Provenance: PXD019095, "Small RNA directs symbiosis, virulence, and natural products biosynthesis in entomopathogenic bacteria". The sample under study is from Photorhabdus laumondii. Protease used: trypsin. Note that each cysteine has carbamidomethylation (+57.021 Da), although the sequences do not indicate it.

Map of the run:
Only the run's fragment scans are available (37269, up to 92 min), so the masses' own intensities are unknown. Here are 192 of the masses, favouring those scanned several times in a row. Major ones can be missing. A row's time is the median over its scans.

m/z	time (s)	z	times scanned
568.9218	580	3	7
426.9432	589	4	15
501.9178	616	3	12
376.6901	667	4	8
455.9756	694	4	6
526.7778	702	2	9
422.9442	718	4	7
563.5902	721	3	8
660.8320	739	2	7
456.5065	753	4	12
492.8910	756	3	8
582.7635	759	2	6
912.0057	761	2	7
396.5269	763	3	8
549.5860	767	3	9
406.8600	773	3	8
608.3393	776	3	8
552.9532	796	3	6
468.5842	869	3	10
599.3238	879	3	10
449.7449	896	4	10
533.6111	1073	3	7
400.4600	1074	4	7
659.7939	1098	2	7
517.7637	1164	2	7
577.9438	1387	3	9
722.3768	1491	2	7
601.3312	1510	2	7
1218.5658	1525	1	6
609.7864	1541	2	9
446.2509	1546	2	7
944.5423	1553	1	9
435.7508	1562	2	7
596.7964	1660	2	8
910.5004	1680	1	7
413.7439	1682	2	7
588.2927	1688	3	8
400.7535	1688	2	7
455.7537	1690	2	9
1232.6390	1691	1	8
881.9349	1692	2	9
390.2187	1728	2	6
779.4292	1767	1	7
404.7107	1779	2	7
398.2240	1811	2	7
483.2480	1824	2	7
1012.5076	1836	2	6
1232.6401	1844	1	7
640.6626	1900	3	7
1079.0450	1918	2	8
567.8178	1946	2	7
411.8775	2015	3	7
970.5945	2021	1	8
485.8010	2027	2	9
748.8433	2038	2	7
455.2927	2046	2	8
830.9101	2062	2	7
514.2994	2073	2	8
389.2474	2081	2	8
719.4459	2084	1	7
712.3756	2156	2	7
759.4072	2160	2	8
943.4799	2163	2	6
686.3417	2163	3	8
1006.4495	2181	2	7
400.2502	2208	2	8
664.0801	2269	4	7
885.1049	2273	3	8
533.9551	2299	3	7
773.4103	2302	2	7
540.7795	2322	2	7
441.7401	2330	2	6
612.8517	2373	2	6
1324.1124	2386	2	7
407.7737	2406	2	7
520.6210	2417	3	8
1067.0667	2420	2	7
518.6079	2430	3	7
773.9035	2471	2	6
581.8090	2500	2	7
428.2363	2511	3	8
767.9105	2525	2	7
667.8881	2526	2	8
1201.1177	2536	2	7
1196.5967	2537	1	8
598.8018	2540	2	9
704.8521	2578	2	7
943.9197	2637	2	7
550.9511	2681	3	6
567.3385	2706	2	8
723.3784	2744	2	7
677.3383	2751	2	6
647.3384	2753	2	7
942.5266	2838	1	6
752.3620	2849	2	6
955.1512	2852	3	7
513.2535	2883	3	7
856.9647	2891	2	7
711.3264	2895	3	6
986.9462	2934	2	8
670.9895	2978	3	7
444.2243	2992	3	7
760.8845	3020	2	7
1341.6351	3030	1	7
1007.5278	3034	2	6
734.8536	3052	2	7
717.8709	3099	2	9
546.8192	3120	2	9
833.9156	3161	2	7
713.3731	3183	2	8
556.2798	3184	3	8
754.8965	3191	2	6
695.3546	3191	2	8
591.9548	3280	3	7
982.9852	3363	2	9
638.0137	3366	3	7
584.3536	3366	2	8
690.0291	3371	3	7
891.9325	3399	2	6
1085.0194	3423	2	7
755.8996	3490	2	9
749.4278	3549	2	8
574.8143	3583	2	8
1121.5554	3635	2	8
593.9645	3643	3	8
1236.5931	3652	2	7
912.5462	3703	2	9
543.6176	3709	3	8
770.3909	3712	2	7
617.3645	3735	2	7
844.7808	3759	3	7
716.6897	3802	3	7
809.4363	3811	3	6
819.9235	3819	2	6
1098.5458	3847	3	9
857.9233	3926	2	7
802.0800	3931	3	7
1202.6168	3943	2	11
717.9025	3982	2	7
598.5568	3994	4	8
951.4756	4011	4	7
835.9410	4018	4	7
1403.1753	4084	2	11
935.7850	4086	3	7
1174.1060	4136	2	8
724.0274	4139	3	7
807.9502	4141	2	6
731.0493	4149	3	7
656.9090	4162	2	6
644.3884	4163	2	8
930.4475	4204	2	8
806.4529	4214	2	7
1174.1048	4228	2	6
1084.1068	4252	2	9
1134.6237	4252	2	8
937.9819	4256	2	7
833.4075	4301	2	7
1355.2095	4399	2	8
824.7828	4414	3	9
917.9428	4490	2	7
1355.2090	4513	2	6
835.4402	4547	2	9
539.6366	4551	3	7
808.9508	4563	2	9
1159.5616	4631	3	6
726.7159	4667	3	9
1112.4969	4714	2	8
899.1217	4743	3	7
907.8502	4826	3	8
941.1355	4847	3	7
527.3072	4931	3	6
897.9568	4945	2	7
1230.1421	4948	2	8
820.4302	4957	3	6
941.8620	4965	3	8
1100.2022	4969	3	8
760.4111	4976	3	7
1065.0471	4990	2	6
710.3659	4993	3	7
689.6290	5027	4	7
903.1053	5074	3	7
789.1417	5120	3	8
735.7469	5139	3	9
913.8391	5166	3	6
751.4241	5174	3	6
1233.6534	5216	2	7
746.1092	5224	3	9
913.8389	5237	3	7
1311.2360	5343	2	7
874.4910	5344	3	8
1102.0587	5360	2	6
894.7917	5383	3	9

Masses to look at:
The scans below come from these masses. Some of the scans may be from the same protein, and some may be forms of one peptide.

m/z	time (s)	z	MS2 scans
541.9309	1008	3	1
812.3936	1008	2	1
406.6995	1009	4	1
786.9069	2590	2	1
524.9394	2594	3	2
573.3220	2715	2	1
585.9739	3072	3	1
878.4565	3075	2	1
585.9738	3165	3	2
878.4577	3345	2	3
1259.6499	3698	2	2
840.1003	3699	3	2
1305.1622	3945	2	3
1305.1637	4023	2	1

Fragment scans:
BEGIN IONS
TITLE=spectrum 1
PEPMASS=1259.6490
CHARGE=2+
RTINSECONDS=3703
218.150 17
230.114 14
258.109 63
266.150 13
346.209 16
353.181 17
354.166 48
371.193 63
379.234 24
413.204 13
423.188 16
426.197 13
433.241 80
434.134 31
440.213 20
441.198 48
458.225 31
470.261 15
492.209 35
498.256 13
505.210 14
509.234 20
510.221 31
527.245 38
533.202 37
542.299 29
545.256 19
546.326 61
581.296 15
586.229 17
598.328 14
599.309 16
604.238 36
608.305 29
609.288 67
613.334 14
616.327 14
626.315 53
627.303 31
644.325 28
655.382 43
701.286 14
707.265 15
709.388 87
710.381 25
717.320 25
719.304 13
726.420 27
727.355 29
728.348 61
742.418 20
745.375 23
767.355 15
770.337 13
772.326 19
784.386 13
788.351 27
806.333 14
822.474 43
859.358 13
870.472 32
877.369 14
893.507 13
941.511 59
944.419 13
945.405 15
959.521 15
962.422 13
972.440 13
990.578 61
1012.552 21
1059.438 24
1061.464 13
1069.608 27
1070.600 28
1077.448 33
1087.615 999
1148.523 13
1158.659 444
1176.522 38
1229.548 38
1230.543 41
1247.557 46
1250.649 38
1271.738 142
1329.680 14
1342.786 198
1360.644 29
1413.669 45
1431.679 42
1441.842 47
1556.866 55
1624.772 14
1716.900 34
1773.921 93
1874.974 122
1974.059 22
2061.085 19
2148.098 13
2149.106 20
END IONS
Interpretation: QELSSVTGCDVAIAPPALYLSQAK
ID confidence: 99%
Other contenders: -
Identified fragments: 218.150 is y2 | 230.114 is a2 | 258.109 is b2 | 266.150 is internal APP | 346.209 is y3 | 353.181 is b3-H2O | 354.166 is b3-NH3 | 371.193 is b3 | 379.234 is internal IAPP | 433.241 is y4 | 434.134 is internal TGCD | 440.213 is b4-H2O | 441.198 is b4-NH3 | 458.225 is b4 | 527.245 is b5-H2O | 542.299 is internal PPALY | 545.256 is b5 | 546.326 is y5 | 616.327 is a6 | 626.315 is b6-H2O | 627.303 is b6-NH3 | 644.325 is b6 | 655.382 is internal PPALYL | 709.388 is y6 | 710.381 is y6 iso1 | 728.348 is b7-NH3 | 745.375 is b7 | 784.386 is b8-H2O | 822.474 is y7 | 893.507 is y8 | 944.419 is b9-H2O | 945.405 is b9-NH3 | 962.422 is b9 | 1059.438 is b10-H2O | 1069.608 is y10-H2O | 1070.600 is y10-NH3 | 1077.448 is b10 | 1087.615 is y10 | 1148.523 is a11 | 1158.659 is y11 | 1176.522 is b11 | 1229.548 is b12-H2O | 1230.543 is b12-NH3 | 1247.557 is b12 | 1250.649 is precursor-H2O++ | 1271.738 is y12 | 1342.786 is y13 | 1360.644 is b13 | 1413.669 is b14-H2O | 1431.679 is b14 | 1441.842 is y14 | 1556.866 is y15 | 1716.900 is y16 | 1773.921 is y17 | 1874.974 is y18 | 2061.085 is y20 | 2148.098 is y21 | 2149.106 is y21 iso1

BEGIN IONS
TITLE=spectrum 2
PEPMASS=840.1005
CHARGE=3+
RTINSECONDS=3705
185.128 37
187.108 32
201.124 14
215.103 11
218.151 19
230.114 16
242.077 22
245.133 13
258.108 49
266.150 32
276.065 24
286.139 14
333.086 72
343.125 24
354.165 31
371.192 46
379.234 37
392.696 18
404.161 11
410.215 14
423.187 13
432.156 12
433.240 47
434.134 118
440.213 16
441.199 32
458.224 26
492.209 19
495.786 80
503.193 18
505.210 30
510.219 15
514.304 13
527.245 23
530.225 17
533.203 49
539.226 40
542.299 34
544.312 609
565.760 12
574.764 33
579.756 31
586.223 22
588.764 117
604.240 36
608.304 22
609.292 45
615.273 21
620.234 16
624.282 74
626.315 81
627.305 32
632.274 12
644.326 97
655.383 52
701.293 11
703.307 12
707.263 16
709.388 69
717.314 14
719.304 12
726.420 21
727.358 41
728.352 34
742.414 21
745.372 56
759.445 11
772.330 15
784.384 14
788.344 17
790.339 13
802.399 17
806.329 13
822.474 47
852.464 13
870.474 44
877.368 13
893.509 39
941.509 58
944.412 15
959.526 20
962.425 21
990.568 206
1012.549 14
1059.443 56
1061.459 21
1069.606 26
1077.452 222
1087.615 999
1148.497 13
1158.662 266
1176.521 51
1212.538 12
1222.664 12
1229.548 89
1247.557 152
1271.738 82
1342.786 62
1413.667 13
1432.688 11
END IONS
The same neutral mass as scan 1, in a different charge state and at about the same time. Shared peaks include scan 1's y4, y6, y7, y8, y10, y11, y12 and y13.
Interpretation: QELSSVTGCDVAIAPPALYLSQAK
ID confidence: 99%
Other contenders: -
Identified fragments: 185.128 is internal AI | 187.108 is internal SV | 201.124 is y2-NH3 | 215.103 is internal DV | 218.151 is y2 | 230.114 is a2 | 258.108 is b2 | 266.150 is internal APP | 276.065 is internal CD | 286.139 is internal DVA | 333.086 is internal GCD | 354.165 is b3-NH3 | 371.192 is b3 | 379.234 is internal IAPP | 432.156 is internal GCDV | 433.240 is y4 | 434.134 is internal TGCD | 440.213 is b4-H2O | 441.199 is b4-NH3 | 458.224 is b4 | 495.786 is y9++ | 527.245 is b5-H2O | 542.299 is internal PPALY | 544.312 is y10++ | 626.315 is b6-H2O | 627.305 is b6-NH3 | 644.326 is b6 | 655.383 is internal PPALYL | 709.388 is y6 | 727.358 is b7-H2O | 728.352 is b7-NH3 | 745.372 is b7 | 784.384 is b8-H2O | 802.399 is b8 | 822.474 is y7 | 893.509 is y8 | 944.412 is b9-H2O | 962.425 is b9 | 990.568 is y9 | 1059.443 is b10-H2O | 1069.606 is y10-H2O | 1077.452 is b10 | 1087.615 is y10 | 1158.662 is y11 | 1176.521 is b11 | 1229.548 is b12-H2O | 1247.557 is b12 | 1271.738 is y12 | 1342.786 is y13 | 1413.667 is b14-H2O

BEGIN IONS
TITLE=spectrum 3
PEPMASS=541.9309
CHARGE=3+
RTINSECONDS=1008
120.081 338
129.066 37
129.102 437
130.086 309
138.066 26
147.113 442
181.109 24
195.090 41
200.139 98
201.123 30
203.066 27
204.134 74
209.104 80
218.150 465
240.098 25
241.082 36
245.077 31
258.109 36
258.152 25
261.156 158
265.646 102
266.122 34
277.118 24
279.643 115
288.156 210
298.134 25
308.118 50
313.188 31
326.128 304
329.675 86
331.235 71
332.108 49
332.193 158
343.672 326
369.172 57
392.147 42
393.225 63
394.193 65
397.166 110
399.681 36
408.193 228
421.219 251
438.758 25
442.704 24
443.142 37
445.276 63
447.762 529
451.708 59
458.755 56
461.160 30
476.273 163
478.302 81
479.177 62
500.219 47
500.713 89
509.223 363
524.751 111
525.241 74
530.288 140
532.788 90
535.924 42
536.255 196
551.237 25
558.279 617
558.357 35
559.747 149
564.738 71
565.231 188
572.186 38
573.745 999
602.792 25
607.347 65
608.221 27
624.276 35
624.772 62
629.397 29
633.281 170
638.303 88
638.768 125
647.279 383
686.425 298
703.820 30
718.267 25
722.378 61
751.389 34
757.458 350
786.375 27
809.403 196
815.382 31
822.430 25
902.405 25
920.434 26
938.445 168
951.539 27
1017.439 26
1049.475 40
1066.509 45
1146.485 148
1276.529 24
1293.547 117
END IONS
Interpretation: RTYHQESDEFIAK
ID confidence: 99%
Other contenders: -
Identified fragments: 120.081 is F immonium | 129.102 is y1-H2O | 130.086 is y1-NH3 | 147.113 is y1 | 200.139 is y2-H2O | 201.123 is y2-NH3 | 203.066 is internal SD | 218.150 is y2 | 240.098 is internal QE-H2O | 245.077 is internal DE | 258.109 is internal QE | 261.156 is internal FI | 266.122 is internal HQ | 277.118 is internal EF | 279.643 is b4++ | 331.235 is y3 | 332.108 is internal ESD | 332.193 is internal FIA | 343.672 is b5++ | 392.147 is internal DEF | 393.225 is a3 | 399.681 is b6-NH3++ | 408.193 is b6++ | 421.219 is b3 | 442.704 is b7-H2O++ | 451.708 is b7++ | 478.302 is y4 | 479.177 is internal SDEF | 500.219 is b8-H2O++ | 500.713 is b8-NH3++ | 509.223 is b8++ | 524.751 is y9-H2O++ | 525.241 is y9-NH3++ | 530.288 is a4 | 535.924 is precursor-H2O+++ | 536.255 is precursor-NH3+++ | 558.279 is b4 | 564.738 is b9-H2O++ | 565.231 is b9-NH3++ | 573.745 is b9++ | 607.347 is y5 | 638.768 is b10-NH3++ | 647.279 is b10++ | 703.820 is b11++ | 722.378 is y6 | 809.403 is y7 | 815.382 is b6 | 902.405 is b7 | 920.434 is y8-H2O | 938.445 is y8 | 1017.439 is b8 | 1049.475 is y9-NH3 | 1066.509 is y9 | 1146.485 is b9 | 1276.529 is b10-NH3 | 1293.547 is b10

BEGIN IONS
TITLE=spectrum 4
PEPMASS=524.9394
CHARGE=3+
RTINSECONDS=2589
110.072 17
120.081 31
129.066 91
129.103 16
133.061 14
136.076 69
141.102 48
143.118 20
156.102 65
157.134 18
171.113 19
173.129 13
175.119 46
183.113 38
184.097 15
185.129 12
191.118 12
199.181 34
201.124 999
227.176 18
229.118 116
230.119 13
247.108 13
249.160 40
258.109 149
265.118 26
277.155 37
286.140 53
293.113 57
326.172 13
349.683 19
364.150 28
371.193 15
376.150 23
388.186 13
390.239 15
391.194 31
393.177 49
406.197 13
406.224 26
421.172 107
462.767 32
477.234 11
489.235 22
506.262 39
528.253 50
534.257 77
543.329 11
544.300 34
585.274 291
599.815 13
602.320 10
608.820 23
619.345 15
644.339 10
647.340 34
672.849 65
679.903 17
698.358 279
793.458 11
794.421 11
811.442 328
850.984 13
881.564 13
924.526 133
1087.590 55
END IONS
Interpretation: DIGAEYIIIGHSER
ID confidence: 99%
Other contenders: -
Identified fragments: 110.072 is H immonium | 129.066 is internal GA | 136.076 is Y immonium | 143.118 is internal IG-CO | 171.113 is internal IG | 175.119 is y1 | 199.181 is internal II-CO | 201.124 is a2 | 227.176 is internal II | 229.118 is b2 | 230.119 is b2 iso1 | 249.160 is internal YI-CO | 258.109 is internal GAE | 265.118 is internal EY-CO | 277.155 is internal YI | 286.140 is b3 | 293.113 is internal EY | 349.683 is y6++ | 364.150 is internal AEY | 371.193 is internal IGAE | 388.186 is internal EYI-H2O | 390.239 is internal YII | 391.194 is y3 | 406.197 is internal EYI | 406.224 is y7++ | 421.172 is internal GAEY | 462.767 is y8++ | 477.234 is internal AEYI | 528.253 is y4 | 544.300 is y9++ | 585.274 is y5 | 599.815 is y10-H2O++ | 608.820 is y10++ | 644.339 is y11++ | 672.849 is y12++ | 698.358 is y6 | 794.421 is y7-NH3 | 811.442 is y7 | 924.526 is y8 | 1087.590 is y9

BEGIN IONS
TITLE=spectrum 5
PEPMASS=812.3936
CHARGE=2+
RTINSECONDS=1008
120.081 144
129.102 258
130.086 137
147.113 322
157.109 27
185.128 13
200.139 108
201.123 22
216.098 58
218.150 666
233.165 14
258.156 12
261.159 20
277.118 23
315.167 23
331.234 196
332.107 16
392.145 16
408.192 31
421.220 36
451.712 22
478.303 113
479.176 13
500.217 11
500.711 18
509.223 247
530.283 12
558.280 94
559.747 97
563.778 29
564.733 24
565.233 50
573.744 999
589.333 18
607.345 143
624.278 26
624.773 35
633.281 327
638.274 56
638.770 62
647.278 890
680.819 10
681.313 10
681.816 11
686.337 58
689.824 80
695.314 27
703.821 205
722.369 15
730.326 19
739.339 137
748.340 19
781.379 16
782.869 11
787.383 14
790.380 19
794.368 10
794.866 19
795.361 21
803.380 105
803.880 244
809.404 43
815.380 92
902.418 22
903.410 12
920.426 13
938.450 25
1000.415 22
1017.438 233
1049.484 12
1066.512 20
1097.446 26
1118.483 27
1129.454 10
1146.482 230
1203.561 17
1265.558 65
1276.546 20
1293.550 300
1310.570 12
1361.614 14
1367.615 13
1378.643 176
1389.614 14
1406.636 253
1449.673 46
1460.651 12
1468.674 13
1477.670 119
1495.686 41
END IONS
The same neutral mass as scan 3, in a different charge state and at about the same time. Recurring here: scan 3's y2, y3, y4, y5, y6, y7, y8 and y9.
Interpretation: RTYHQESDEFIAK
ID confidence: 99%
Other contenders: -
Identified fragments: 120.081 is F immonium | 129.102 is y1-H2O | 130.086 is y1-NH3 | 147.113 is y1 | 185.128 is internal IA | 200.139 is y2-H2O | 201.123 is y2-NH3 | 218.150 is y2 | 233.165 is internal FI-CO | 258.156 is b2 | 261.159 is internal FI | 277.118 is internal EF | 331.234 is y3 | 332.107 is internal ESD | 392.145 is internal DEF | 408.192 is b6++ | 421.220 is b3 | 451.712 is b7++ | 478.303 is y4 | 479.176 is internal SDEF | 500.217 is b8-H2O++ | 500.711 is b8-NH3++ | 509.223 is b8++ | 530.283 is a4 | 558.280 is b4 | 564.733 is b9-H2O++ | 565.233 is b9-NH3++ | 573.744 is b9++ | 589.333 is y5-H2O | 607.345 is y5 | 638.274 is b10-H2O++ | 638.770 is b10-NH3++ | 647.278 is b10++ | 686.337 is b5 | 695.314 is b11-NH3++ | 703.821 is b11++ | 722.369 is y6 | 739.339 is b12++ | 787.383 is a6 | 803.380 is precursor-H2O++ | 803.880 is precursor-NH3++ | 809.404 is y7 | 815.380 is b6 | 902.418 is b7 | 903.410 is b7 iso1 | 938.450 is y8 | 1000.415 is b8-NH3 | 1017.438 is b8 | 1049.484 is y9-NH3 | 1066.512 is y9 | 1118.483 is a9 | 1129.454 is b9-NH3 | 1146.482 is b9 | 1203.561 is y10 | 1265.558 is a10 | 1293.550 is b10 | 1378.643 is a11 | 1389.614 is b11-NH3 | 1406.636 is b11 | 1449.673 is y12-H2O | 1460.651 is b12-NH3 | 1477.670 is b12

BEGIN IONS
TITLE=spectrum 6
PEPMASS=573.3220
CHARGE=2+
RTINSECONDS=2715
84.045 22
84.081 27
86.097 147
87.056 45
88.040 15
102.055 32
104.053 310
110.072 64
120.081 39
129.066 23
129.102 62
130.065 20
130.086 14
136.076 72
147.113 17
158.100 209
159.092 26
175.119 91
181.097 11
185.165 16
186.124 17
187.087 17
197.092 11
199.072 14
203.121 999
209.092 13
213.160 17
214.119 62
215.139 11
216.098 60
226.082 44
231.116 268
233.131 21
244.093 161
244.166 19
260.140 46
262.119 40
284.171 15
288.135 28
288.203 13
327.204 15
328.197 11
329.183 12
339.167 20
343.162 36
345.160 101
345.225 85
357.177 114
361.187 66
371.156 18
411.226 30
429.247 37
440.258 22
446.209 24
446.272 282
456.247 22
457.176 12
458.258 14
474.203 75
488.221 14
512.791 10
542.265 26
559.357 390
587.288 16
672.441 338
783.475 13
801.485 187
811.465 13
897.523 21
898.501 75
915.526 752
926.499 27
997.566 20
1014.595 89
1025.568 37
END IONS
Interpretation: MVNELITGLR
ID confidence: 99%
Other contenders: -
Identified fragments: 84.045 is E-H2O immonium | 86.097 is L/I immonium | 87.056 is N immonium | 102.055 is E immonium | 104.053 is M immonium | 175.119 is y1 | 186.124 is internal VN-CO | 203.121 is a2 | 214.119 is internal VN | 215.139 is internal IT | 216.098 is internal NE-CO | 226.082 is internal NE-H2O | 231.116 is b2 | 244.093 is internal NE | 288.203 is y2 | 328.197 is y3-NH3 | 339.167 is internal NEL-H2O | 343.162 is internal VNE | 345.160 is b3 | 345.225 is y3 | 357.177 is internal NEL | 429.247 is y4-NH3 | 446.209 is a4 | 446.272 is y4 | 456.247 is internal VNEL | 457.176 is b4-NH3 | 474.203 is b4 | 559.357 is y5 | 587.288 is b5 | 672.441 is y6 | 783.475 is y7-H2O | 801.485 is y7 | 897.523 is y8-H2O | 898.501 is y8-NH3 | 915.526 is y8 | 997.566 is y9-NH3 | 1014.595 is y9

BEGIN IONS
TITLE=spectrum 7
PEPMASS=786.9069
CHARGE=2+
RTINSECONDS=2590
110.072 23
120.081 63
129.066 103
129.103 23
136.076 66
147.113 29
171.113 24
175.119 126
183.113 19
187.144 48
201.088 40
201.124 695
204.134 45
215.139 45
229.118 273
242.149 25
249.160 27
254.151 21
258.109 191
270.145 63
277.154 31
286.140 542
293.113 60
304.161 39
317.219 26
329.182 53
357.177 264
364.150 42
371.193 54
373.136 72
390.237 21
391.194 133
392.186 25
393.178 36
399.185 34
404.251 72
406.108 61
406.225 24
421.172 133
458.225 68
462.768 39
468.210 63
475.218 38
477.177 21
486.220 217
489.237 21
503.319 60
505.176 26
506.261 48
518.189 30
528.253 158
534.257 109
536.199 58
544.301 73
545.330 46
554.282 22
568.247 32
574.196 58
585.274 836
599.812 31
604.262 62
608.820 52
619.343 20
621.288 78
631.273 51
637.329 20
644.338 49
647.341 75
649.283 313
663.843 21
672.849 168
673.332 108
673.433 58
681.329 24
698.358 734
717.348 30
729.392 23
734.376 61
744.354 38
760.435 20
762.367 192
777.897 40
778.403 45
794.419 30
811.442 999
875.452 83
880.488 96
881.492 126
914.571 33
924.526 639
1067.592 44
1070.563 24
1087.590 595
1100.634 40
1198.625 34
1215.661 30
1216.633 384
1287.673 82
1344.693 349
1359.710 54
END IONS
Same neutral mass as scan 4, in a different charge state and at about the same time. The peaks in common include that scan's y7++, y8, y8++, y9, y9++, y10++, y11++ and y12++.
Interpretation: DIGAEYIIIGHSER
ID confidence: 99%
Other contenders: -
Identified fragments: 110.072 is H immonium | 129.066 is internal GA | 136.076 is Y immonium | 171.113 is internal IG | 175.119 is y1 | 201.088 is internal AE | 201.124 is a2 | 229.118 is b2 | 242.149 is internal IGA | 249.160 is internal YI-CO | 258.109 is internal GAE | 277.154 is internal YI | 286.140 is b3 | 293.113 is internal EY | 304.161 is y2 | 329.182 is a4 | 357.177 is b4 | 364.150 is internal AEY | 371.193 is internal IGAE | 390.237 is internal YII | 391.194 is y3 | 406.225 is y7++ | 421.172 is internal GAEY | 458.225 is a5 | 462.768 is y8++ | 468.210 is b5-H2O | 486.220 is b5 | 503.319 is internal YIII | 528.253 is y4 | 544.301 is y9++ | 568.247 is y5-NH3 | 585.274 is y5 | 599.812 is y10-H2O++ | 608.820 is y10++ | 621.288 is a6 | 631.273 is b6-H2O | 644.338 is y11++ | 649.283 is b6 | 663.843 is y12-H2O++ | 672.849 is y12++ | 681.329 is y6-NH3 | 698.358 is y6 | 729.392 is y13++ | 734.376 is a7 | 744.354 is b7-H2O | 762.367 is b7 | 777.897 is precursor-H2O++ | 778.403 is precursor-H2O++ iso1 | 794.419 is y7-NH3 | 811.442 is y7 | 875.452 is b8 | 924.526 is y8 | 1070.563 is y9-NH3 | 1087.590 is y9 | 1198.625 is y10-H2O | 1216.633 is y10 | 1287.673 is y11 | 1344.693 is y12

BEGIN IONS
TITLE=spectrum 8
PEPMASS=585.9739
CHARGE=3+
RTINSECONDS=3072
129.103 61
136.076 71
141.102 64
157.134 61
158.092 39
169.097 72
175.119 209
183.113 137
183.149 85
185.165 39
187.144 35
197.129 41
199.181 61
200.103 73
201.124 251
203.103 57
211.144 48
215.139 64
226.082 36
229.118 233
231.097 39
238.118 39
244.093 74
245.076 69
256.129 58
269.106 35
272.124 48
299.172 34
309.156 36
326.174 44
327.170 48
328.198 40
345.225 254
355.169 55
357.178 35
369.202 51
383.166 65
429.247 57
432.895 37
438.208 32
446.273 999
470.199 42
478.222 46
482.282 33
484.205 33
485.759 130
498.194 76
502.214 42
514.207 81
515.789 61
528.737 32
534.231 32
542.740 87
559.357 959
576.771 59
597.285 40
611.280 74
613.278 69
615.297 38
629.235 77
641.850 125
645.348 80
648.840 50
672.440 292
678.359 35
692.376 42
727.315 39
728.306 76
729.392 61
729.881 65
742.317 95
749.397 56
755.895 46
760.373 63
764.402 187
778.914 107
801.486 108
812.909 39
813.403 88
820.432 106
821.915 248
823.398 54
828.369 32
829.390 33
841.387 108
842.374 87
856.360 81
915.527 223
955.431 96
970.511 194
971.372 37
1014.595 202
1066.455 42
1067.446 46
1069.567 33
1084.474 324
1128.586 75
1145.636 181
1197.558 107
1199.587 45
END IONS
Relative to scan 6, the neutral mass is about 610.27 Da heavier. Recurring here: scan 6's y1, y3, y4, y5, y6, y7, y8 and y9. Moved by the same mass: that scan's b2 to 841.387 (b8 here), b3 to 955.431 (b9 here), b4 to 1084.474 (b10 here), b5 to 1197.558 (b11 here).
Interpretation: LN(deam)GSTHMVNELITGLR
ID confidence: 99%
Other contenders: -
Identified fragments: 158.092 is y1-NH3 | 175.119 is y1 | 187.144 is internal IT-CO | 197.129 is internal IT-H2O | 201.124 is a2 | 215.139 is internal IT | 226.082 is internal NE-H2O | 229.118 is b2 | 244.093 is internal NE | 269.106 is internal HM | 328.198 is y3-NH3 | 345.225 is y3 | 357.178 is internal NEL | 383.166 is internal GSTH | 429.247 is y4-NH3 | 446.273 is y4 | 478.222 is b9++ | 534.231 is b10-NH3++ | 542.740 is b10++ | 559.357 is y5 | 611.280 is b6 | 641.850 is y11++ | 672.440 is y6 | 692.376 is y12++ | 742.317 is b7 | 755.895 is y14-NH3++ | 764.402 is y14++ | 801.486 is y7 | 812.909 is y15-H2O++ | 813.403 is y15-NH3++ | 821.915 is y15++ | 841.387 is b8 | 915.527 is y8 | 955.431 is b9 | 1014.595 is y9 | 1066.455 is b10-H2O | 1067.446 is b10-NH3 | 1084.474 is b10 | 1145.636 is y10 | 1197.558 is b11

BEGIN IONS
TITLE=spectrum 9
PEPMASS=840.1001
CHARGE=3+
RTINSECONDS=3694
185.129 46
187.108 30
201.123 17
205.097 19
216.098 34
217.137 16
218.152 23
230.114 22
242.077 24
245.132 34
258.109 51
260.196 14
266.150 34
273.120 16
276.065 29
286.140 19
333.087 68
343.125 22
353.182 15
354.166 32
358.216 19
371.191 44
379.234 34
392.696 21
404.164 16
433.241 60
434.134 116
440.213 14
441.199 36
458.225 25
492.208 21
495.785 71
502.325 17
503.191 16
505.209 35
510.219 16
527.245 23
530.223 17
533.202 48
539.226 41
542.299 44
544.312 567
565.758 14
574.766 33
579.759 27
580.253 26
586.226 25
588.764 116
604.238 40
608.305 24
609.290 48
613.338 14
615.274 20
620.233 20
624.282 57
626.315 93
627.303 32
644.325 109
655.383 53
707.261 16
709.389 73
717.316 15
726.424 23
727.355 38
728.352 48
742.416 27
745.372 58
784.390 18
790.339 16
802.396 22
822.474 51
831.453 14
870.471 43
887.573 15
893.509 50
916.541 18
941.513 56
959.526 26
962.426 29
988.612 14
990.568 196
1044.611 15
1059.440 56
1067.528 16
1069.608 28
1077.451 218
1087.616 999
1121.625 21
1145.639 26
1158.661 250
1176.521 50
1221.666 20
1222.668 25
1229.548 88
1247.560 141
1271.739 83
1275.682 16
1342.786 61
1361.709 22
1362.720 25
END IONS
Same precursor as scan 2 and at about the same time. The peaks in common include scan 2's y8, y9, y9++, y10, y10++, y11, y12 and y13.
Interpretation: QELSSVTGCDVAIAPPALYLSQAK
ID confidence: 99%
Other contenders: -
Identified fragments: 185.129 is internal AI | 187.108 is internal SV | 201.123 is y2-NH3 | 216.098 is internal SQ | 218.152 is y2 | 230.114 is a2 | 258.109 is b2 | 266.150 is internal APP | 276.065 is internal CD | 286.140 is internal DVA | 333.087 is internal GCD | 353.182 is b3-H2O | 354.166 is b3-NH3 | 371.191 is b3 | 379.234 is internal IAPP | 433.241 is y4 | 434.134 is internal TGCD | 440.213 is b4-H2O | 441.199 is b4-NH3 | 458.225 is b4 | 495.785 is y9++ | 527.245 is b5-H2O | 542.299 is internal PPALY | 544.312 is y10++ | 626.315 is b6-H2O | 627.303 is b6-NH3 | 644.325 is b6 | 655.383 is internal PPALYL | 709.389 is y6 | 728.352 is b7-NH3 | 745.372 is b7 | 784.390 is b8-H2O | 802.396 is b8 | 822.474 is y7 | 893.509 is y8 | 962.426 is b9 | 990.568 is y9 | 1059.440 is b10-H2O | 1069.608 is y10-H2O | 1077.451 is b10 | 1087.616 is y10 | 1158.661 is y11 | 1176.521 is b11 | 1229.548 is b12-H2O | 1247.560 is b12 | 1271.739 is y12 | 1342.786 is y13
Likely co-fragmented peptide: FGLSETQTEAILELK (2+, m/z 839.95): 205.097 is b2 | 260.196 is y2 | 502.325 is y4 | 916.541 is y8 | 1145.639 is y10 | 1361.709 is y12

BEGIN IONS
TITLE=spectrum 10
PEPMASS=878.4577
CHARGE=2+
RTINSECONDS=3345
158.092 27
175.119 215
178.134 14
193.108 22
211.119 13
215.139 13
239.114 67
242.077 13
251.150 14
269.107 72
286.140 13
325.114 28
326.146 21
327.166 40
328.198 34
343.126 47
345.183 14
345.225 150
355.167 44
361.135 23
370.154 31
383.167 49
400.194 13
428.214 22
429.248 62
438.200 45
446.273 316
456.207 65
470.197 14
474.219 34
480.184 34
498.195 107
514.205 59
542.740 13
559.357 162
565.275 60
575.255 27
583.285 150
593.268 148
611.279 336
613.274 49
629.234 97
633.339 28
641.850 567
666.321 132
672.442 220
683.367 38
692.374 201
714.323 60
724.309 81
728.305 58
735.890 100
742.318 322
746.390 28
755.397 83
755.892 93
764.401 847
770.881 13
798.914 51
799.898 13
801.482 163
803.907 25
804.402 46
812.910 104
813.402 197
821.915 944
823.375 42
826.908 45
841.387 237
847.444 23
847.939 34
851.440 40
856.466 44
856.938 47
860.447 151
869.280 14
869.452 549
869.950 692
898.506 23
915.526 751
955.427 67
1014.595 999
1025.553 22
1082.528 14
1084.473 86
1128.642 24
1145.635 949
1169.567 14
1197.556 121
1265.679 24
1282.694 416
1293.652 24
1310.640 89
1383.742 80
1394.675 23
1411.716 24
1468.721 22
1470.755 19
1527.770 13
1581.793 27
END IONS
Same neutral mass as scan 8, in a different charge state, but 5 min later. The peaks in common include scan 8's y7, y8, y9, y10, y11++, y12++, y14++ and y15++.
Interpretation: LN(deam)GSTHMVNELITGLR
ID confidence: 99%
Other contenders: -
Identified fragments: 158.092 is y1-NH3 | 175.119 is y1 | 211.119 is internal TH-CO | 215.139 is internal IT | 239.114 is internal TH | 269.107 is internal HM | 286.140 is b3 | 326.146 is internal STH | 328.198 is y3-NH3 | 345.225 is y3 | 361.135 is internal N(deam)GST | 370.154 is internal THM | 383.167 is internal GSTH | 429.248 is y4-NH3 | 446.273 is y4 | 456.207 is b5-H2O | 474.219 is b5 | 542.740 is b10++ | 559.357 is y5 | 583.285 is a6 | 593.268 is b6-H2O | 611.279 is b6 | 633.339 is y11-NH3++ | 641.850 is y11++ | 672.442 is y6 | 683.367 is y12-H2O++ | 692.374 is y12++ | 714.323 is a7 | 724.309 is b7-H2O | 735.890 is y13++ | 742.318 is b7 | 755.397 is y14-H2O++ | 755.892 is y14-NH3++ | 764.401 is y14++ | 801.482 is y7 | 812.910 is y15-H2O++ | 813.402 is y15-NH3++ | 821.915 is y15++ | 823.375 is b8-H2O | 841.387 is b8 | 869.452 is precursor-H2O++ | 869.950 is precursor-NH3++ | 898.506 is y8-NH3 | 915.526 is y8 | 955.427 is b9 | 1014.595 is y9 | 1084.473 is b10 | 1145.635 is y10 | 1169.567 is a11 | 1197.556 is b11 | 1282.694 is y11 | 1310.640 is b12 | 1383.742 is y12 | 1394.675 is b13-NH3 | 1468.721 is b14 | 1581.793 is b15

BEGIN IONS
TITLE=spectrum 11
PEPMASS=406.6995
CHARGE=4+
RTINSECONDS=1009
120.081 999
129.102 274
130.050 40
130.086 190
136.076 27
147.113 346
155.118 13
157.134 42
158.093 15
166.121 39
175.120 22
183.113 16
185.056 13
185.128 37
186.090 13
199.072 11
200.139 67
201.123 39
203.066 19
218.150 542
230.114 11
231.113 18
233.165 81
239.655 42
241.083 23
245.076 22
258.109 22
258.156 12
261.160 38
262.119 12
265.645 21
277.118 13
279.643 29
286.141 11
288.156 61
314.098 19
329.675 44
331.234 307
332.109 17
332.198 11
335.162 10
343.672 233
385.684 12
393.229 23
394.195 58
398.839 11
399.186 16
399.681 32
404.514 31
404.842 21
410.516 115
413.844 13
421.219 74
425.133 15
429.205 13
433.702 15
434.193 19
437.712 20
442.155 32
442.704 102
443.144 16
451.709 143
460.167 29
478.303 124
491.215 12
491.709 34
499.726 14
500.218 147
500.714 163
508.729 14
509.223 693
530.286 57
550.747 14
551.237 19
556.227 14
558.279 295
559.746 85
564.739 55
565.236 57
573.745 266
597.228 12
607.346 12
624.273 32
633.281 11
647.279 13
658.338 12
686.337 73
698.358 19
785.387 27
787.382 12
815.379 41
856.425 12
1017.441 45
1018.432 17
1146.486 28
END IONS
Same neutral mass as scan 3, at another charge and at about the same time. The peaks in common include that scan's b9, b9++, b10++, y1, y2, y3, y4 and y5.
Interpretation: RTYHQESDEFIAK
ID confidence: 99%
Other contenders: -
Identified fragments: 120.081 is F immonium | 129.102 is y1-H2O | 130.086 is y1-NH3 | 136.076 is Y immonium | 147.113 is y1 | 157.134 is internal IA-CO | 166.121 is y3++ | 185.056 is internal SD-H2O | 185.128 is internal IA | 200.139 is y2-H2O | 201.123 is y2-NH3 | 203.066 is internal SD | 218.150 is y2 | 230.114 is internal QE-CO | 233.165 is internal FI-CO | 239.655 is y4++ | 245.076 is internal DE | 258.109 is internal QE | 258.156 is b2 | 261.160 is internal FI | 277.118 is internal EF | 279.643 is b4++ | 314.098 is internal ESD-H2O | 331.234 is y3 | 332.109 is internal ESD | 332.198 is internal FIA | 335.162 is b5-NH3++ | 343.672 is b5++ | 399.186 is b6-H2O++ | 399.681 is b6-NH3++ | 421.219 is b3 | 442.704 is b7-H2O++ | 451.709 is b7++ | 460.167 is internal QESD | 478.303 is y4 | 500.218 is b8-H2O++ | 500.714 is b8-NH3++ | 509.223 is b8++ | 530.286 is a4 | 558.279 is b4 | 564.739 is b9-H2O++ | 565.236 is b9-NH3++ | 573.745 is b9++ | 607.346 is y5 | 647.279 is b10++ | 658.338 is a5 | 686.337 is b5 | 787.382 is a6 | 815.379 is b6 | 1017.441 is b8 | 1018.432 is b8 iso1 | 1146.486 is b9

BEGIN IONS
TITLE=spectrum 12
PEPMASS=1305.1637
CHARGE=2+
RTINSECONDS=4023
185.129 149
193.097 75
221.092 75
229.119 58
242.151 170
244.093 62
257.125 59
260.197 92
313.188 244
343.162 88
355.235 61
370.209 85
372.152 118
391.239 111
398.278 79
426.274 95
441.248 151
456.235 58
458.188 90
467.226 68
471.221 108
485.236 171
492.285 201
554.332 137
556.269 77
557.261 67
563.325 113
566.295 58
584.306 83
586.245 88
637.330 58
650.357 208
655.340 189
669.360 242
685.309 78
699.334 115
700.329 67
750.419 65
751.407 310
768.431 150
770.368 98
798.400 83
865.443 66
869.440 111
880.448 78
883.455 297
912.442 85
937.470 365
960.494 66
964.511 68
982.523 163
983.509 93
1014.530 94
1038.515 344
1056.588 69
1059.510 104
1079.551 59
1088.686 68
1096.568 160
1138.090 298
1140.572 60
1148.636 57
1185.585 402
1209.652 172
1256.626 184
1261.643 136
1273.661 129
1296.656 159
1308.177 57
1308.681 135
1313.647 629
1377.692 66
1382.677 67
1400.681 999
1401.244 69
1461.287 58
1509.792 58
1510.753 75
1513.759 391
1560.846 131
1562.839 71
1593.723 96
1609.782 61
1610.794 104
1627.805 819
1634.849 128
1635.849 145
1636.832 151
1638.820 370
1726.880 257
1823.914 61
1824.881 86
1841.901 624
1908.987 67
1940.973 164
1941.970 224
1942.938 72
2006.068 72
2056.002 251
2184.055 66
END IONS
Interpretation: IALGAQDVDVNLSGAFTGETSATMLK
ID confidence: 99%
Other contenders: -
Identified fragments: 185.129 is b2 | 242.151 is internal ALG | 244.093 is internal QD | 257.125 is internal GAQ | 260.197 is y2 | 313.188 is internal ALGA | 343.162 is internal QDV | 355.235 is b4 | 370.209 is internal LGAQ | 372.152 is internal GAQD | 391.239 is y3 | 398.278 is a5 | 426.274 is b5 | 458.188 is internal QDVD | 492.285 is y4 | 554.332 is b6 | 563.325 is y5 | 650.357 is y6 | 669.360 is b7 | 750.419 is b8-H2O | 751.407 is y7 | 768.431 is b8 | 865.443 is b9-H2O | 880.448 is y8 | 883.455 is b9 | 912.442 is y18-H2O++ | 937.470 is y9 | 964.511 is b10-H2O | 982.523 is b10 | 1038.515 is y10 | 1079.551 is b11-NH3 | 1096.568 is b11 | 1185.585 is y11 | 1209.652 is b12 | 1256.626 is y12 | 1313.647 is y13 | 1382.677 is y14-H2O | 1400.681 is y14 | 1513.759 is y15 | 1609.782 is y16-H2O | 1610.794 is y16-H2O iso1 | 1627.805 is y16 | 1726.880 is y17 | 1824.881 is y18-NH3 | 1841.901 is y18 | 1940.973 is y19 | 1941.970 is b20-H2O | 1942.938 is b20-NH3 | 2056.002 is y20 | 2184.055 is y21

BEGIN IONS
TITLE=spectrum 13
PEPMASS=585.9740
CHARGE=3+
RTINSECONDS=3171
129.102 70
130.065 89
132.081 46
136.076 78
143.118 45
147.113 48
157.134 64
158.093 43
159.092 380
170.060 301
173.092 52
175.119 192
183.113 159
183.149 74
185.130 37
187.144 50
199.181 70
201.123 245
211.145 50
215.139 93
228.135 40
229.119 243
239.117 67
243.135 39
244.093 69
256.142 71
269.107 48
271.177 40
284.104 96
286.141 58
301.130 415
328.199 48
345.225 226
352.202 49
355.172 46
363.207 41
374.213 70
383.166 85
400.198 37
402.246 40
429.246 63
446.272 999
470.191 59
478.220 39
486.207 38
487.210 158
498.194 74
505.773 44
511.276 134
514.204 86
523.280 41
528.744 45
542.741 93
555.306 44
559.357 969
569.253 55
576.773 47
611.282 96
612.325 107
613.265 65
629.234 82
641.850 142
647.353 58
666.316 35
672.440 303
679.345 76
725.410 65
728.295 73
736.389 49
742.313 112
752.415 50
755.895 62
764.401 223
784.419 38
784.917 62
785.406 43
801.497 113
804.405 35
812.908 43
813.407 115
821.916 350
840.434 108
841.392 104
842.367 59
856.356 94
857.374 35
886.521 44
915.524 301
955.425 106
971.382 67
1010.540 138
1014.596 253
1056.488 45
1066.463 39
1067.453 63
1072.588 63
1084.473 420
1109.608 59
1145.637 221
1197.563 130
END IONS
Same precursor as scan 8, but 2 min later. Shared peaks include scan 8's y5, y6, y8, y9, y10, y11++, y14++ and y15++.
Interpretation: LN(deam)GSTHMVNELITGLR
ID confidence: 99%
Other contenders: -
Identified fragments: 158.093 is y1-NH3 | 175.119 is y1 | 187.144 is internal IT-CO | 201.123 is a2 | 215.139 is internal IT | 229.119 is b2 | 239.117 is internal TH | 243.135 is internal EL | 244.093 is internal NE | 269.107 is internal HM | 271.177 is y2-NH3 | 286.141 is b3 | 328.199 is y3-NH3 | 345.225 is y3 | 383.166 is internal GSTH | 429.246 is y4-NH3 | 446.272 is y4 | 478.220 is b9++ | 542.741 is b10++ | 559.357 is y5 | 611.282 is b6 | 641.850 is y11++ | 672.440 is y6 | 742.313 is b7 | 755.895 is y14-NH3++ | 764.401 is y14++ | 812.908 is y15-H2O++ | 813.407 is y15-NH3++ | 821.916 is y15++ | 841.392 is b8 | 915.524 is y8 | 955.425 is b9 | 1014.596 is y9 | 1056.488 is a10 | 1066.463 is b10-H2O | 1067.453 is b10-NH3 | 1084.473 is b10 | 1145.637 is y10 | 1197.563 is b11

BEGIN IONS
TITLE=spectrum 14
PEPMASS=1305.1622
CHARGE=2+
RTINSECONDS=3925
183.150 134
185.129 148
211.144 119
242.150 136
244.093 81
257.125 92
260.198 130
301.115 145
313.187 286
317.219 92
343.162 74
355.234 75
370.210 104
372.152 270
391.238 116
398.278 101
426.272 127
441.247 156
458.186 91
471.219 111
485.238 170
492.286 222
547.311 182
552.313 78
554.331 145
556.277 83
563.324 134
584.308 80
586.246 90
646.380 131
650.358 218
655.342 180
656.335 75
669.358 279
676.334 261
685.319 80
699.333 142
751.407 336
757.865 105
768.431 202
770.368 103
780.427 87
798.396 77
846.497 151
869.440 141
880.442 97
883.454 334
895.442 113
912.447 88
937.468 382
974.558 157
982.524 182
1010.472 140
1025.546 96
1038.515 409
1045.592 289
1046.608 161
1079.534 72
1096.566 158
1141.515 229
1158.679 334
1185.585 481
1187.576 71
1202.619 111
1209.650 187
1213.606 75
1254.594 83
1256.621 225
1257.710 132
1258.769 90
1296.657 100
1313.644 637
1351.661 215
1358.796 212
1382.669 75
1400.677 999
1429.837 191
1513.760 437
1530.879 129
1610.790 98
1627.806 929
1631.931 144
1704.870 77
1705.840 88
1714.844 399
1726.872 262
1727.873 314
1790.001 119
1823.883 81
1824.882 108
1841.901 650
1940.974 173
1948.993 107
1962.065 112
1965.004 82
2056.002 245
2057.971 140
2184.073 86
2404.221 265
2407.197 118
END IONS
The same precursor as scan 12, but 2 min earlier. The peaks in common include scan 12's y13, y14, y15, y16, y17, y18, y19 and y20.
Interpretation: IALGAQDVDVNLSGAFTGETSATMLK
ID confidence: 99%
Other contenders: -
Identified fragments: 185.129 is b2 | 242.150 is internal ALG | 244.093 is internal QD | 257.125 is internal GAQ | 260.198 is y2 | 313.187 is internal ALGA | 343.162 is internal QDV | 355.234 is b4 | 370.210 is internal LGAQ | 372.152 is internal GAQD | 391.238 is y3 | 398.278 is a5 | 426.272 is b5 | 458.186 is internal QDVD | 492.286 is y4 | 554.331 is b6 | 563.324 is y5 | 650.358 is y6 | 669.358 is b7 | 751.407 is y7 | 768.431 is b8 | 880.442 is y8 | 883.454 is b9 | 912.447 is y18-H2O++ | 937.468 is y9 | 982.524 is b10 | 1038.515 is y10 | 1079.534 is b11-NH3 | 1096.566 is b11 | 1185.585 is y11 | 1209.650 is b12 | 1256.621 is y12 | 1313.644 is y13 | 1382.669 is y14-H2O | 1400.677 is y14 | 1513.760 is y15 | 1610.790 is y16-NH3 | 1627.806 is y16 | 1726.872 is y17 | 1727.873 is y17 iso1 | 1823.883 is y18-H2O | 1824.882 is y18-NH3 | 1841.901 is y18 | 1940.974 is y19 | 2056.002 is y20 | 2407.197 is y24-H2O

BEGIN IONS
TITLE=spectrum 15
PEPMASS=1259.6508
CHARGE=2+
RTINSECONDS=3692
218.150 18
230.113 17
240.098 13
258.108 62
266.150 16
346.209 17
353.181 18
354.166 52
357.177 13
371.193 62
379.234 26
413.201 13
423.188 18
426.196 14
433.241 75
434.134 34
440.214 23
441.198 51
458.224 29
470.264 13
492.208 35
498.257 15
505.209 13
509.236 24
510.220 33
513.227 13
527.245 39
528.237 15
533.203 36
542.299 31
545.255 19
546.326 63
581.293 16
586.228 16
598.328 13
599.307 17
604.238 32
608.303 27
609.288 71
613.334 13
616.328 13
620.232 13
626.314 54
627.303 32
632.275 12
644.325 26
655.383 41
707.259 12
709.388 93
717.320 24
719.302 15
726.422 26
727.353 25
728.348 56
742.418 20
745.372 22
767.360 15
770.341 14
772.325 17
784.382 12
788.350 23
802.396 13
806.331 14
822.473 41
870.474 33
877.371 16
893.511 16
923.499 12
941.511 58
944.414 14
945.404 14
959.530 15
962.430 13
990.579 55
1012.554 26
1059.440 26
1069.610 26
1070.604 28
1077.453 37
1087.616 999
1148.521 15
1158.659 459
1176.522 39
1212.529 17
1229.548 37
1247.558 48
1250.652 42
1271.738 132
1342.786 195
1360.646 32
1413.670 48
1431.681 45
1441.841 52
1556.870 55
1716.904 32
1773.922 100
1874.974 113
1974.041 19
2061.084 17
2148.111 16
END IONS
The same precursor as scan 1 and at about the same time. Shared peaks include that scan's y13, y14, y15, y16, y17, y18, y20 and y21.
Interpretation: QELSSVTGCDVAIAPPALYLSQAK
ID confidence: 99%
Other contenders: -
Identified fragments: 218.150 is y2 | 230.113 is a2 | 240.098 is b2-H2O | 258.108 is b2 | 266.150 is internal APP | 346.209 is y3 | 353.181 is b3-H2O | 354.166 is b3-NH3 | 371.193 is b3 | 379.234 is internal IAPP | 433.241 is y4 | 434.134 is internal TGCD | 440.214 is b4-H2O | 441.198 is b4-NH3 | 458.224 is b4 | 527.245 is b5-H2O | 542.299 is internal PPALY | 545.255 is b5 | 546.326 is y5 | 616.328 is a6 | 626.314 is b6-H2O | 627.303 is b6-NH3 | 644.325 is b6 | 655.383 is internal PPALYL | 709.388 is y6 | 728.348 is b7-NH3 | 745.372 is b7 | 784.382 is b8-H2O | 802.396 is b8 | 822.473 is y7 | 893.511 is y8 | 944.414 is b9-H2O | 945.404 is b9-NH3 | 962.430 is b9 | 1059.440 is b10-H2O | 1069.610 is y10-H2O | 1070.604 is y10-H2O iso1 | 1077.453 is b10 | 1087.616 is y10 | 1148.521 is a11 | 1158.659 is y11 | 1176.522 is b11 | 1229.548 is b12-H2O | 1247.558 is b12 | 1250.652 is precursor-H2O++ | 1271.738 is y12 | 1342.786 is y13 | 1360.646 is b13 | 1413.670 is b14-H2O | 1431.681 is b14 | 1441.841 is y14 | 1556.870 is y15 | 1716.904 is y16 | 1773.922 is y17 | 1874.974 is y18 | 1974.041 is y19 | 2061.084 is y20 | 2148.111 is y21

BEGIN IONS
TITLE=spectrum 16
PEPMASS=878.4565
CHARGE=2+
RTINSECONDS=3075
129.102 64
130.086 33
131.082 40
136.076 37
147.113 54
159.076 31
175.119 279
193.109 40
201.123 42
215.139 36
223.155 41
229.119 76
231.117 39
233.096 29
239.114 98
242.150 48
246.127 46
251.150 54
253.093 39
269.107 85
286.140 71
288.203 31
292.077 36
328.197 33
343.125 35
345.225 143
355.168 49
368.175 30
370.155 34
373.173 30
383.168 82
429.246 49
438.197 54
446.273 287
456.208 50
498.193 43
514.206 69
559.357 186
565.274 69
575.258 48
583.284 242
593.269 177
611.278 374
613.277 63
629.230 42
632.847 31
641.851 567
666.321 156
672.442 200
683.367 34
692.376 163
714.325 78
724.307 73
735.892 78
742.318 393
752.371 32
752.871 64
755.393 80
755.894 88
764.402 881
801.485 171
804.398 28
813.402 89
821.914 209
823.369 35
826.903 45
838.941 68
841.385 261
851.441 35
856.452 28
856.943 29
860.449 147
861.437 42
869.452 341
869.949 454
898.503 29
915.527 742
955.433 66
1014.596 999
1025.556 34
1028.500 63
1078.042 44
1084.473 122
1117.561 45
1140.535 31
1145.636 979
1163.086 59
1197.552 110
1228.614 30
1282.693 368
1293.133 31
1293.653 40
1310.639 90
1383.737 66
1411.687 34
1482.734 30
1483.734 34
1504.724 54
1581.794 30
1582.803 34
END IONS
The same neutral mass as scan 8, in a different charge state and at about the same time. Shared peaks include that scan's y7, y8, y9, y10, y11++, y12++, y14++ and y15++.
Interpretation: LN(deam)GSTHMVNELITGLR
ID confidence: 99%
Other contenders: -
Identified fragments: 131.082 is internal TG-CO | 159.076 is internal TG | 175.119 is y1 | 201.123 is a2 | 215.139 is internal IT | 229.119 is b2 | 231.117 is internal MV | 239.114 is internal TH | 269.107 is internal HM | 286.140 is b3 | 288.203 is y2 | 328.197 is y3-NH3 | 345.225 is y3 | 368.175 is internal HMV | 370.155 is internal THM | 373.173 is b4 | 383.168 is internal GSTH | 429.246 is y4-NH3 | 446.273 is y4 | 456.208 is b5-H2O | 559.357 is y5 | 583.284 is a6 | 593.269 is b6-H2O | 611.278 is b6 | 632.847 is y11-H2O++ | 641.851 is y11++ | 672.442 is y6 | 683.367 is y12-H2O++ | 692.376 is y12++ | 714.325 is a7 | 724.307 is b7-H2O | 735.892 is y13++ | 742.318 is b7 | 755.393 is y14-H2O++ | 755.894 is y14-NH3++ | 764.402 is y14++ | 801.485 is y7 | 813.402 is y15-NH3++ | 821.914 is y15++ | 841.385 is b8 | 869.452 is precursor-H2O++ | 869.949 is precursor-NH3++ | 898.503 is y8-NH3 | 915.527 is y8 | 955.433 is b9 | 1014.596 is y9 | 1084.473 is b10 | 1145.636 is y10 | 1197.552 is b11 | 1282.693 is y11 | 1310.639 is b12 | 1383.737 is y12 | 1411.687 is b13 | 1581.794 is b15 | 1582.803 is b15 iso1

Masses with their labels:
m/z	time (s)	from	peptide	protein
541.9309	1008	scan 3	RTYHQESDEFIAK	tpiA
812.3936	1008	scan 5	RTYHQESDEFIAK	tpiA
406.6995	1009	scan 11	RTYHQESDEFIAK	tpiA
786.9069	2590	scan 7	DIGAEYIIIGHSER	tpiA
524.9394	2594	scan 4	DIGAEYIIIGHSER	tpiA
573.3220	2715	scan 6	MVNELITGLR	tpiA
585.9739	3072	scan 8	LN(deam)GSTHMVNELITGLR	tpiA
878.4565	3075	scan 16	LN(deam)GSTHMVNELITGLR	tpiA
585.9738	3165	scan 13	LN(deam)GSTHMVNELITGLR	tpiA
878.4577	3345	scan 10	LN(deam)GSTHMVNELITGLR	tpiA
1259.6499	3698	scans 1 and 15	QELSSVTGCDVAIAPPALYLSQAK	tpiA
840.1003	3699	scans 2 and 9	QELSSVTGCDVAIAPPALYLSQAK	tpiA
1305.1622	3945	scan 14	IALGAQDVDVNLSGAFTGETSATMLK	tpiA
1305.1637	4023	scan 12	IALGAQDVDVNLSGAFTGETSATMLK	tpiA

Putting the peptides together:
- Scans 1, 2, 3, 4, 5, 6, 7, 8, 9, 10, 11, 12, 13, 14, 15 and 16: 6 peptides of Triosephosphate isomerase (tpiA, Q7MYB3). These scans cover residues 12-51 and 59-111 of its 255 residues.